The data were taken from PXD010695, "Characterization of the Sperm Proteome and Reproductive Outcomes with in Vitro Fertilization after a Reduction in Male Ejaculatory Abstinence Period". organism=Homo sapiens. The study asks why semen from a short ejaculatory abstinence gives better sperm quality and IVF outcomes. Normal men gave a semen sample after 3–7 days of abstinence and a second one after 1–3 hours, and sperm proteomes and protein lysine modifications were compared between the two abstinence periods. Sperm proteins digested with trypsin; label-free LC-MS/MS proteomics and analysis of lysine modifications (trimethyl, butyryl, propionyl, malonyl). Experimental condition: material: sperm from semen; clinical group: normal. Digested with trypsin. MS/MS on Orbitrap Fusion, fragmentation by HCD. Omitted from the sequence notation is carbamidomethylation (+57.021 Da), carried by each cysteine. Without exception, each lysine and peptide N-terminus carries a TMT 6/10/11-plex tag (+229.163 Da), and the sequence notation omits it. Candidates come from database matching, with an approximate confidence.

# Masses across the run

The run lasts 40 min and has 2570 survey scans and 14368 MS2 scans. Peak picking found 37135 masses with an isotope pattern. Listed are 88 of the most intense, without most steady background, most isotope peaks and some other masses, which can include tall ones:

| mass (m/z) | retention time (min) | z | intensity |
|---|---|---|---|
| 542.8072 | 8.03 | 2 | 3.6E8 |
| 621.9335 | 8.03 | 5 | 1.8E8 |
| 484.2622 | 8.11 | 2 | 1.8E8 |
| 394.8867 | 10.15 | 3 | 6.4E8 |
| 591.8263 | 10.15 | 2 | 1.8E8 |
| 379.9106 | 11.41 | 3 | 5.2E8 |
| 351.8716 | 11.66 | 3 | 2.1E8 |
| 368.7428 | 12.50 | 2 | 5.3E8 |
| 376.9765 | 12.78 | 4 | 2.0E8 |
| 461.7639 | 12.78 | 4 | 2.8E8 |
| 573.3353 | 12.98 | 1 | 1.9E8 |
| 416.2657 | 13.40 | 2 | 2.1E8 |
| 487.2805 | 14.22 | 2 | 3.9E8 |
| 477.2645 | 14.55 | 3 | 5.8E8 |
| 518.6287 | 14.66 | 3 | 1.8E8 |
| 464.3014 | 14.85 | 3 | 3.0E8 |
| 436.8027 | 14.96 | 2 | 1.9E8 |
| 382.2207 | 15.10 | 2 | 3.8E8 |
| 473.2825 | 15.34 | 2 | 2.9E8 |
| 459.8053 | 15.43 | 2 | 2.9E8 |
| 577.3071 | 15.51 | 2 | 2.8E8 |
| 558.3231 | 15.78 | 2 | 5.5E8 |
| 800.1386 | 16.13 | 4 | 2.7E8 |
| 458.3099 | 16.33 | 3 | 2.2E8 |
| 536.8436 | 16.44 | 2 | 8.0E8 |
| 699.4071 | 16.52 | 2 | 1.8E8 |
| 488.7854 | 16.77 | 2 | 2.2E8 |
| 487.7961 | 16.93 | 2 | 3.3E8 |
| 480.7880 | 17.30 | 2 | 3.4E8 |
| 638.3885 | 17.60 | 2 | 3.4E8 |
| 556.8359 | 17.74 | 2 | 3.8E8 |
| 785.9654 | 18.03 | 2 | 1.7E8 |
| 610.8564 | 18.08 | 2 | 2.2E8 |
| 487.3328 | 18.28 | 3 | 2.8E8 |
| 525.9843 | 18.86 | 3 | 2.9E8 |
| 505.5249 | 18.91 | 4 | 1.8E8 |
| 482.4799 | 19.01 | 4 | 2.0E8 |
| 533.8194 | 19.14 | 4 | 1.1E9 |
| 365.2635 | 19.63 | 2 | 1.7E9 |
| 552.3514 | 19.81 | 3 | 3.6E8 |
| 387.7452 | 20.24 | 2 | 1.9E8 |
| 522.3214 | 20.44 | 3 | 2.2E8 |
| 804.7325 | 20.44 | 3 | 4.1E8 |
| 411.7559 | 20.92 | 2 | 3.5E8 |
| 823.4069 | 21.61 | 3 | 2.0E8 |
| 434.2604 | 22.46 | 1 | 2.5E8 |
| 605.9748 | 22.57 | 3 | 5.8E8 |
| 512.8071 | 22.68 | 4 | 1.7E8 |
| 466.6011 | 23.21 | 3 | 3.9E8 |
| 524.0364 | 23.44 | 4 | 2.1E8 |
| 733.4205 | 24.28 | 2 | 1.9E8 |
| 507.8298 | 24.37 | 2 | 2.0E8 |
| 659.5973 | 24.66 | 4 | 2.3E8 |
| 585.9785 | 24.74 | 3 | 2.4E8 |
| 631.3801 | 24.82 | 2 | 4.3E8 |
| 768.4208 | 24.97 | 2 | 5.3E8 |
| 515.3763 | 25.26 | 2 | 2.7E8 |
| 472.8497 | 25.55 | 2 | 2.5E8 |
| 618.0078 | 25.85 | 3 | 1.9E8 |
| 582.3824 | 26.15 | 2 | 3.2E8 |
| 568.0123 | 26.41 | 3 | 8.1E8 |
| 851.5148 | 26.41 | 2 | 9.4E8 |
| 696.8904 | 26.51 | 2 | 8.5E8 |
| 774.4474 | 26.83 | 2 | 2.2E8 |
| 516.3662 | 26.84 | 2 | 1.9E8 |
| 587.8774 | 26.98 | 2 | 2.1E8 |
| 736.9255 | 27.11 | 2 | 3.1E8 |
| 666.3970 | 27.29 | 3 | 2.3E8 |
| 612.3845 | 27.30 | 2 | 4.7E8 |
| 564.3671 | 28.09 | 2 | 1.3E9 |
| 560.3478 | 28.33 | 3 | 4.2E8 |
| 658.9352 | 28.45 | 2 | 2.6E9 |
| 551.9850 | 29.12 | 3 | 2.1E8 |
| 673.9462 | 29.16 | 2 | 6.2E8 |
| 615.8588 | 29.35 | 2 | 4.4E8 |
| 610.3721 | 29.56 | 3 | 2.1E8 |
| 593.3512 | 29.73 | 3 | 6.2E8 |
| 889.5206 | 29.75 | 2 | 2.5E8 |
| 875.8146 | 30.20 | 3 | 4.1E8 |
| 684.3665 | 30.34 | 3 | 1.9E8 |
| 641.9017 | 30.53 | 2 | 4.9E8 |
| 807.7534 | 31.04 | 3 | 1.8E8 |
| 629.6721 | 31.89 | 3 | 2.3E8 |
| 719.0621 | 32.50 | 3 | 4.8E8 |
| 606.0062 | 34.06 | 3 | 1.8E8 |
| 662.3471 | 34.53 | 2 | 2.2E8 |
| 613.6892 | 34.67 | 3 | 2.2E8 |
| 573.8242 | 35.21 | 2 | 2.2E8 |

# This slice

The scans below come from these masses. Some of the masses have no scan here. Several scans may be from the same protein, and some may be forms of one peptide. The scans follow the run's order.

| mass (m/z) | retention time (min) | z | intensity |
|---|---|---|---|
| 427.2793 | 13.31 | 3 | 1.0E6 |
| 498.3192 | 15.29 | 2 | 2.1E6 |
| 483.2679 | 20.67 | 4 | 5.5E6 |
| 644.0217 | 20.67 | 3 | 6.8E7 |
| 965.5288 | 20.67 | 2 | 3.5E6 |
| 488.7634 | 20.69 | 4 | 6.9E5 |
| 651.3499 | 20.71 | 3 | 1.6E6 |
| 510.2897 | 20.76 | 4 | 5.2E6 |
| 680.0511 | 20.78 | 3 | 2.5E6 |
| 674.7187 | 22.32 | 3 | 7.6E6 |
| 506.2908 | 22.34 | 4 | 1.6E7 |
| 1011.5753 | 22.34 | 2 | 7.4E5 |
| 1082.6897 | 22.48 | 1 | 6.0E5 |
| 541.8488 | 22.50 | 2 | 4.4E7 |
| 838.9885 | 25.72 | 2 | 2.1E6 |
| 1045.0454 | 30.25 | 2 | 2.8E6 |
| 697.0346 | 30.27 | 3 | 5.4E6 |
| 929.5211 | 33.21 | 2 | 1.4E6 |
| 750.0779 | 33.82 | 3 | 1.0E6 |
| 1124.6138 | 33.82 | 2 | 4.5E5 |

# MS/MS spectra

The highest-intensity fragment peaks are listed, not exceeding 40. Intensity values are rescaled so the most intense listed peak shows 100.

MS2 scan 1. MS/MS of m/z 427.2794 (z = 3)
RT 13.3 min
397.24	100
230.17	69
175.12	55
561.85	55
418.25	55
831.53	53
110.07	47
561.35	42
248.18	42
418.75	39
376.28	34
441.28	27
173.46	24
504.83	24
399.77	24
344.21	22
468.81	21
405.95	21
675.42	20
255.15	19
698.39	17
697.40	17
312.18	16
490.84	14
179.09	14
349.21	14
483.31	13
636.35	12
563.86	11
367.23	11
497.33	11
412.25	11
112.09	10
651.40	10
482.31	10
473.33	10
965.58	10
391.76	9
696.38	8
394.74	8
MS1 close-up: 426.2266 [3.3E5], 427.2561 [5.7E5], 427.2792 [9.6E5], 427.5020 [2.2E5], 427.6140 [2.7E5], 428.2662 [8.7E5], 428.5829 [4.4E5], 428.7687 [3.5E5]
Interpreted peaks:
- y(1)+ +R, 175.12
- y(4)+ +PLP, 482.31
- y(6)++ +PK, 468.81
- b(1)+ +N, 344.21
- b(3)++ +PK, 399.77
- b(5)++ +PL, 504.83
- y(2)-NH3+, 255.15
- R-NH3 immonium, 112.09
- intact tag, 230.17
Peptide candidates:
  NPKPLPR 0.60

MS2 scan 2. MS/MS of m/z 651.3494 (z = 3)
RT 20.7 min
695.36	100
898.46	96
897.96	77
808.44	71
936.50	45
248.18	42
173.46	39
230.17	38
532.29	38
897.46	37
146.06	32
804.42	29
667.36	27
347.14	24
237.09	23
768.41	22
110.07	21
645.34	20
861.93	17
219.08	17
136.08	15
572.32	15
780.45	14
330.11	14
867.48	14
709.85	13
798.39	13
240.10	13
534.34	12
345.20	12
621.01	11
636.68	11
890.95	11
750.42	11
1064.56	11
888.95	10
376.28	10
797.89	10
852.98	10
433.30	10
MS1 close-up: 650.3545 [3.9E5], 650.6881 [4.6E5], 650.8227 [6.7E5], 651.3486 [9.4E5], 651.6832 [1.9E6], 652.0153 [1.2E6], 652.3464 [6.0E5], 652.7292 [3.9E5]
Interpreted peaks:
- y(1)+ +K, 376.28
- y(2)+ +G, 433.30
- y(3)+ +T, 534.34
- y(12)++, 804.42
- b(1)+ +D, 345.20
- b(3)+ +LN, 572.32
- b(10)++, 709.85
- y(4)-H2O+, 667.36
- y(6)-H2O+, 867.48
- p-H2O+++, 645.34
- H immonium, 110.07
- intact tag, 230.17
Peptide candidates:
  DLNHVCVISETGK with a sodium ion in place of a proton (+21.982 Da) (unlocalised) 0.90

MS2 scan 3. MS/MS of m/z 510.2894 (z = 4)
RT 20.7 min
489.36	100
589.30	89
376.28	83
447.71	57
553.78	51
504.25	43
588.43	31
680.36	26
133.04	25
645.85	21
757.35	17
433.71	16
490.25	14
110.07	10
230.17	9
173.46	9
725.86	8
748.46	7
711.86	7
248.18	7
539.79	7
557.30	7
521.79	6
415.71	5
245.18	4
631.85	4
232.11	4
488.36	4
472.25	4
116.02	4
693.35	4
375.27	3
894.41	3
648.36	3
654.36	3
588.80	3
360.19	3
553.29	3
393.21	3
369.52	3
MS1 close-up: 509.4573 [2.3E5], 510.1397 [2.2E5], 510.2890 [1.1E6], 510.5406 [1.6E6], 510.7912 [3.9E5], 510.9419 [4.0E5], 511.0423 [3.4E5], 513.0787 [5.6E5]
Interpreted peaks:
- y(1)+ +K, 376.28
- y(2)+ +L, 489.36
- y(2)++, 245.18
- y(3)+ +V, 588.43
- y(4)+ +C, 748.46
- b(5)+, 757.35
- b(6)+ +H, 894.41
- b(6)++, 447.71
- b(7)++ +I, 504.25
- b(8)++ +V, 553.78
- b(8)+++, 369.52
- b(9)++ +A, 589.30
- b(9)+++, 393.21
- b(10)++ +L, 645.85
- b(11)++ +C, 725.86
- b(5)-CH4SO+, 693.35
- H immonium, 110.07
- C(cam) immonium, 133.04
- intact tag, 230.17
Peptide candidates:
  EM[Oxidation]GGHHIVALCVLK 0.95

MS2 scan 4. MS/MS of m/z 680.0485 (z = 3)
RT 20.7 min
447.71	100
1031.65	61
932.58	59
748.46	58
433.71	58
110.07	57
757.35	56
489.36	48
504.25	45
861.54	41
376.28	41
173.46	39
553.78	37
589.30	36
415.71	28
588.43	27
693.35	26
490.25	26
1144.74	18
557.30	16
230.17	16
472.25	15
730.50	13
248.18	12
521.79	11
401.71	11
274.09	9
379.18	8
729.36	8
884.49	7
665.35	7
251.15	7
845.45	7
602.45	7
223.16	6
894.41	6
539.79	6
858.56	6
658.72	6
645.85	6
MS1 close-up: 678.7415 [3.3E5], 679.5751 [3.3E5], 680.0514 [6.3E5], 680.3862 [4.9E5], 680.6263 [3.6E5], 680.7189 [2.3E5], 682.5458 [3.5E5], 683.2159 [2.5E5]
Same neutral mass as scan 3, in a different charge state and at about the same time. The peaks in common include that scan's b(7)++, b(8)++, b(9)++, b(10)++, y(1)+, y(2)+, y(3)+ and y(4)+.
Interpreted peaks:
- y(1)+ +K, 376.28
- y(2)+ +L, 489.36
- y(3)+ +V, 588.43
- y(4)+ +C, 748.46
- y(5)+ +L, 861.54
- y(6)+ +A, 932.58
- y(7)+ +V, 1031.65
- y(8)+ +I, 1144.74
- b(5)+, 757.35
- b(5)++, 379.18
- b(6)+ +H, 894.41
- b(6)++, 447.71
- b(7)++ +I, 504.25
- b(8)++ +V, 553.78
- b(9)++ +A, 589.30
- b(10)++ +L, 645.85
- b(5)-CH4SO+, 693.35
- a(5)+, 729.36
- p-CH4SO+++, 658.72
- internal HI-CO, 223.16
- internal HI, 251.15
- H immonium, 110.07
- intact tag, 230.17
Peptide candidates:
  EM[Oxidation]GGHHIVALCVLK 0.98

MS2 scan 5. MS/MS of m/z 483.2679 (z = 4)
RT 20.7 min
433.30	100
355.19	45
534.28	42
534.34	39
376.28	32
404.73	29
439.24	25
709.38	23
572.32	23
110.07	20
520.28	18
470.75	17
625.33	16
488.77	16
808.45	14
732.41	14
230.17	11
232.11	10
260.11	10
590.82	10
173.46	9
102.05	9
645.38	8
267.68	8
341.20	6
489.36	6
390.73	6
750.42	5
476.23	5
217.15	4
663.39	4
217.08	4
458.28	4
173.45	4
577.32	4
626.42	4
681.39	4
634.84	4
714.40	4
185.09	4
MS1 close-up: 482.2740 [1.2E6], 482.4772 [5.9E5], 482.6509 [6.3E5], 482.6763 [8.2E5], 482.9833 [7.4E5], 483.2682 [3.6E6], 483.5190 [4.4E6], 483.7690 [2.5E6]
Against scan 2, the neutral mass is about 21.98 Da lighter. Recurring here: that scan's b(3)+, y(1)+, y(2)+ and y(3)+.
Interpreted peaks:
- y(1)+ +K, 376.28
- y(2)+ +G, 433.30
- y(2)++, 217.15
- y(3)+ +T, 534.34
- y(3)++, 267.68
- y(4)+ +E, 663.39
- y(5)+ +S, 750.42
- b(2)+ +DL, 458.28
- b(3)+ +N, 572.32
- b(4)+ +H, 709.38
- b(4)++, 355.19
- b(5)+ +V, 808.45
- b(5)++, 404.73
- b(7)++ +CV, 534.28
- b(8)++ +I, 590.82
- y(4)-H2O+, 645.38
- y(5)-H2O+, 732.41
- b(6)-NH3++, 476.23
- b(9)-H2O++, 625.33
- a(4)+, 681.39
- internal SE, 217.08
- internal VC-CO, 232.11
- internal VC, 260.11
- E immonium, 102.05
- H immonium, 110.07
- intact tag, 230.17
Peptide candidates:
  DLNHVCVISETGK 0.99

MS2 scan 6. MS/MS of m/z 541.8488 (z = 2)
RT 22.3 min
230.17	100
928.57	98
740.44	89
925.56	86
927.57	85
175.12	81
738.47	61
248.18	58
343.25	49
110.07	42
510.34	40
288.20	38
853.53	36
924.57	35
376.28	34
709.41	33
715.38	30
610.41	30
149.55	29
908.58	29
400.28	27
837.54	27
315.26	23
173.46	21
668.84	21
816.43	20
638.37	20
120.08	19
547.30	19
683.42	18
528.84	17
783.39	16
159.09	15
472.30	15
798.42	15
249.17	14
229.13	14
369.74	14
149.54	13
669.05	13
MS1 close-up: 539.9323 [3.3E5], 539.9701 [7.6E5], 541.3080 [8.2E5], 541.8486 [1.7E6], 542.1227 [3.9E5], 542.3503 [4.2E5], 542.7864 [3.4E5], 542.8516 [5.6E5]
Interpreted peaks:
- y(1)+ +R, 175.12
- y(6)+, 683.42
- y(7)+ +G, 740.44
- b(1)+ +L, 343.25
- b(2)+ +G, 400.28
- b(4)+ +PL, 610.41
- b(5)+ +Q, 738.47
- b(6)+ +V, 837.54
- b(7)+ +A, 908.58
- y(2)-NH3+, 229.13
- a(1)+, 315.26
- intact tag, 230.17
Peptide candidates:
  LGPLQVAR 0.99

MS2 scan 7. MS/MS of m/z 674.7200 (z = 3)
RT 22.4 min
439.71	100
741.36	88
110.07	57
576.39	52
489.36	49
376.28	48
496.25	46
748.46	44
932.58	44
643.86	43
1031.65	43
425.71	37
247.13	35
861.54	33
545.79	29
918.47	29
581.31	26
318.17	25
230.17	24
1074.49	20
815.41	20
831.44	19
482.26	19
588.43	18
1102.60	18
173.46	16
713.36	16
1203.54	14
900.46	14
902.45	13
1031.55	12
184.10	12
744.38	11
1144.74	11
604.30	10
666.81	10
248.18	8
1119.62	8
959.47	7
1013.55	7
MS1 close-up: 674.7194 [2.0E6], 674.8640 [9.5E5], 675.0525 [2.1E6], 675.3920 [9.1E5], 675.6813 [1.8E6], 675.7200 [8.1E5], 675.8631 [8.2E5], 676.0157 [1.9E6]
Against scan 4, the neutral mass is about 15.99 Da lighter. Recurring here: that scan's y(1)+, y(2)+, y(3)+, y(4)+, y(5)+, y(6)+, y(7)+ and y(8)+. Moved by the same mass, divided by the ion's charge: scan 4's b(5)+ to 741.36, b(6)++ to 439.71, b(7)++ to 496.25, b(8)++ to 545.79, b(9)++ to 581.31.
Interpreted peaks:
- y(1)+ +K, 376.28
- y(2)+ +L, 489.36
- y(3)+ +V, 588.43
- y(4)+ +C, 748.46
- y(5)+ +L, 861.54
- y(6)+ +A, 932.58
- y(7)+ +V, 1031.65
- y(8)+ +I, 1144.74
- b(4)+, 604.30
- b(5)+ +H, 741.36
- b(6)++ +H, 439.71
- b(7)++ +I, 496.25
- b(8)++ +V, 545.79
- b(9)++ +A, 581.31
- a(5)+, 713.36
- H immonium, 110.07
- intact tag, 230.17
Peptide candidates:
  EMGGHHIVALCVLK 0.99
Probable co-eluting peptide: YYTSASGDEM[Oxidation]VSLK, 3+, precursor 675.68. Ions: y(3)+ 576.39, b(4)+ 744.38, b(5)+ 815.41, b(6)+ 902.45, b(7)+ 959.47, b(8)+ 1074.49, b(9)+ 1203.54

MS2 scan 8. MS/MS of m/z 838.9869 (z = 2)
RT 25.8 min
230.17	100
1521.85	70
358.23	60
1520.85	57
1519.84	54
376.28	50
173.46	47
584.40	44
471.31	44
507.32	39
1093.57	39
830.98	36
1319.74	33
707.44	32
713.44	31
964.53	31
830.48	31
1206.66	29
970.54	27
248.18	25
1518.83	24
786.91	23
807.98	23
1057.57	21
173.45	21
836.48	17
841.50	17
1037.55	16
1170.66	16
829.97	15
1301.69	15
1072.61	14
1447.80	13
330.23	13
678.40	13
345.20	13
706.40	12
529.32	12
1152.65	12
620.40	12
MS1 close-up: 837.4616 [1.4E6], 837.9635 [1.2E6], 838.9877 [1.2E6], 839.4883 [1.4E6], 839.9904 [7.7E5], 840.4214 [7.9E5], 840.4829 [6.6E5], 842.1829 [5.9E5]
Interpreted peaks:
- y(1)+ +K, 376.28
- y(2)+ +M, 507.32
- y(3)+ +I, 620.40
- y(4)+ +S, 707.44
- y(5)+ +E, 836.48
- y(6)+ +Q, 964.53
- y(7)+ +E, 1093.57
- y(8)+ +L, 1206.66
- y(9)+ +L, 1319.74
- b(1)+ +Q, 358.23
- b(2)+ +L, 471.31
- b(3)+ +L, 584.40
- b(4)+ +E, 713.44
- b(5)+ +Q, 841.50
- b(6)+ +E, 970.54
- b(7)+ +S, 1057.57
- b(8)+ +I, 1170.66
- b(9)+ +M, 1301.69
- b(8)-H2O+, 1152.65
- a(1)+, 330.23
- intact tag, 230.17
Peptide candidates:
  QLLEQESIMK 0.99

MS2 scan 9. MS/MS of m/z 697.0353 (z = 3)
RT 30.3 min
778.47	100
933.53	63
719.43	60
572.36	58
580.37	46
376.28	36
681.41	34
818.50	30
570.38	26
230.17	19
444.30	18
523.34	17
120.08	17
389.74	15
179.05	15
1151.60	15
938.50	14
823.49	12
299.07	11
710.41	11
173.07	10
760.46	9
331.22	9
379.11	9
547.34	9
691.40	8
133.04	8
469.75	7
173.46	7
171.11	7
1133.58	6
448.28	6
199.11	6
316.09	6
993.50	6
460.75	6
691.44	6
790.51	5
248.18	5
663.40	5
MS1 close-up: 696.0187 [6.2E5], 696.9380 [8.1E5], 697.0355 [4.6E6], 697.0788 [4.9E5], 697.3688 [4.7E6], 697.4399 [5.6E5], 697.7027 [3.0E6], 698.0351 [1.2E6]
Interpreted peaks:
- y(1)+ +K, 376.28
- y(2)+ +F, 523.34
- y(3)+ +G, 580.37
- y(4)+ +T, 681.41
- y(5)+ +P, 778.47
- y(5)++, 389.74
- y(6)+ +C, 938.50
- y(6)++, 469.75
- b(1)+ +T, 331.22
- b(2)+ +I, 444.30
- b(3)+ +Q, 572.36
- b(4)+ +F, 719.43
- b(5)+ +V, 818.50
- b(6)+ +D, 933.53
- b(7)+ +W[Dioxidation], 1151.60
- y(4)-H2O+, 663.40
- y(5)-H2O+, 760.46
- y(6)-H2O++, 460.75
- b(7)-H2O+, 1133.58
- a(5)+, 790.51
- internal PT-CO, 171.11
- internal PT, 199.11
- internal W[Dioxidation]C, 379.11
- F immonium, 120.08
- C(cam) immonium, 133.04
- intact tag, 230.17
Peptide candidates:
  TIQFVDW[Dioxidation]CPTGFK 0.90

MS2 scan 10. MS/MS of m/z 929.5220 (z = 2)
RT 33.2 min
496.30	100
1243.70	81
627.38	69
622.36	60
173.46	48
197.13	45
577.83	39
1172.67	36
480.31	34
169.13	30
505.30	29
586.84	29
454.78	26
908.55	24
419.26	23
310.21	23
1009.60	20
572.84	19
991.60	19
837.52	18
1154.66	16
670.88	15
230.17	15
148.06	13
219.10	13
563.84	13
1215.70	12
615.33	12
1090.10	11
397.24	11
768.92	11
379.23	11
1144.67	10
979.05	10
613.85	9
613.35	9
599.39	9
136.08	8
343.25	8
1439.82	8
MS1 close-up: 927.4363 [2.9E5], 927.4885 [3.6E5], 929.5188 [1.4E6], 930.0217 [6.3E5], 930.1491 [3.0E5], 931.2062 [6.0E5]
Interpreted peaks:
- y(1)+ +E, 148.06
- y(2)+ +A, 219.10
- y(6)+, 615.33
- b(1)+ +I, 343.25
- b(2)+ +H, 480.31
- b(3)+ +F, 627.38
- b(5)+ +PL, 837.52
- b(6)+ +A, 908.55
- b(7)+ +T, 1009.60
- b(7)++, 505.30
- b(8)+ +Y, 1172.67
- b(8)++, 586.84
- b(9)+ +A, 1243.70
- b(9)++, 622.36
- b(10)++ +P, 670.88
- b(11)+ +V, 1439.82
- b(7)-H2O+, 991.60
- b(7)-H2O++, 496.30
- b(8)-H2O+, 1154.66
- b(8)-H2O++, 577.83
- b(9)-H2O++, 613.35
- a(3)+, 599.39
- a(8)+, 1144.67
- a(9)+, 1215.70
- internal PV-CO, 169.13
- internal PV, 197.13
- internal PVI, 310.21
- internal PVIS, 397.24
- Y immonium, 136.08
- intact tag, 230.17
- b(9)-H2O++ isotope, 613.85
Peptide candidates:
  IHFPLATYAPVISAE 0.99

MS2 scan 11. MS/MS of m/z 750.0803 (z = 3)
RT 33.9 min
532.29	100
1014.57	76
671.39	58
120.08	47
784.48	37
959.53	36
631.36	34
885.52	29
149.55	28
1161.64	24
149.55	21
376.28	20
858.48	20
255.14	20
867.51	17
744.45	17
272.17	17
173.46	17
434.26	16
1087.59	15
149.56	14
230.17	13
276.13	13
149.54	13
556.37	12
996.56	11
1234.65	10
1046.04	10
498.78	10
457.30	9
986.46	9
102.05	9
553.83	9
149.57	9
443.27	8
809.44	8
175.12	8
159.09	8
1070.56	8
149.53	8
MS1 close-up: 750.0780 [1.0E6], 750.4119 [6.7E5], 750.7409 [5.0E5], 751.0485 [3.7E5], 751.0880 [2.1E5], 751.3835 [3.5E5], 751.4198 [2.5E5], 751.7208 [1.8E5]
Interpreted peaks:
- y(1)+ +R, 175.12
- y(2)+ +P, 272.17
- y(4)+ +PY, 532.29
- y(5)+ +V, 631.36
- y(6)+ +L, 744.45
- y(7)+ +N, 858.48
- y(8)+ +T, 959.53
- y(9)+ +Q, 1087.59
- y(10)+ +F, 1234.65
- b(2)+ +LN, 457.30
- b(3)+ +V, 556.37
- b(4)+ +D, 671.39
- b(5)+ +L, 784.48
- b(6)+ +T, 885.52
- b(7)+ +E, 1014.57
- b(8)+ +F, 1161.64
- y(2)-NH3+, 255.14
- y(9)-NH3+, 1070.56
- b(6)-H2O+, 867.51
- b(7)-H2O+, 996.56
- internal FQ, 276.13
- E immonium, 102.05
- F immonium, 120.08
- intact tag, 230.17
Peptide candidates:
  LNVDLTEFQTNLVPYPR 0.99

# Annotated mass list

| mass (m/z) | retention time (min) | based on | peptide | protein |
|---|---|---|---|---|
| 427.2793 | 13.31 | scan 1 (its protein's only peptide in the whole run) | NPKPLPR (uncertain) | SOS1, if the peptide is right (rests on one peptide) |
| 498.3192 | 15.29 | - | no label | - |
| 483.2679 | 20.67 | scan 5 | DLNHVCVISETGK | HPRT1 |
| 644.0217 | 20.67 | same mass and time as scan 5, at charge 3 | DLNHVCVISETGK | HPRT1 |
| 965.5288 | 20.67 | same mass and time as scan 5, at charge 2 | DLNHVCVISETGK | HPRT1 |
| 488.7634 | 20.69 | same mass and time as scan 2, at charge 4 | DLNHVCVISETGK plus a sodium ion in place of a proton (+21.982 Da), site not determined | HPRT1 |
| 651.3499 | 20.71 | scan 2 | DLNHVCVISETGK with a sodium ion in place of a proton (+21.982 Da); the site is not settled | HPRT1 |
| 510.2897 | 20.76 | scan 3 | EM[Oxidation]GGHHIVALCVLK | HPRT1 |
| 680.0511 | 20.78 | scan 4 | EM[Oxidation]GGHHIVALCVLK | HPRT1 |
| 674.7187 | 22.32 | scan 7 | EMGGHHIVALCVLK | HPRT1 |
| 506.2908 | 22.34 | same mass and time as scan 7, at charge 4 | EMGGHHIVALCVLK | HPRT1 |
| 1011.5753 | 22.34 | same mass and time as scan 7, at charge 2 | EMGGHHIVALCVLK | HPRT1 |
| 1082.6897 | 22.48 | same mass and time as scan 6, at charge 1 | LGPLQVAR | ETFB |
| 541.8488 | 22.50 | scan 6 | LGPLQVAR | ETFB |
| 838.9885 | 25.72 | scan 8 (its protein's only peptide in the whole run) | QLLEQESIMK | SPAG17 (rests on one peptide) |
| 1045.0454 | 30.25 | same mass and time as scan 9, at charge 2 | TIQFVDW[Dioxidation]CPTGFK | TUBA1A (or a close relative) |
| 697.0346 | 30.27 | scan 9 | TIQFVDW[Dioxidation]CPTGFK | TUBA1A (or a close relative) |
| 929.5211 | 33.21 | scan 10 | IHFPLATYAPVISAE | TUBA1A (or a close relative) |
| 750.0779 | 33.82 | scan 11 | LNVDLTEFQTNLVPYPR | TUBA1A (or a close relative) |
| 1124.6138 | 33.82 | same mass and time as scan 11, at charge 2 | LNVDLTEFQTNLVPYPR | TUBA1A (or a close relative) |

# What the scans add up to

- Scans 2, 3, 4, 5 and 7: 2 peptides of Hypoxanthine-guanine phosphoribosyltransferase (HPRT1, P00492). These scans cover residues 56-69 and 201-213 of its 218 residues.
- Scans 9, 10 and 11: 3 peptides of Tubulin alpha-1A chain (TUBA1A, Q71U36). These scans cover residues 248-279 and 340-352 of its 451 residues. Each could also come from a close relative.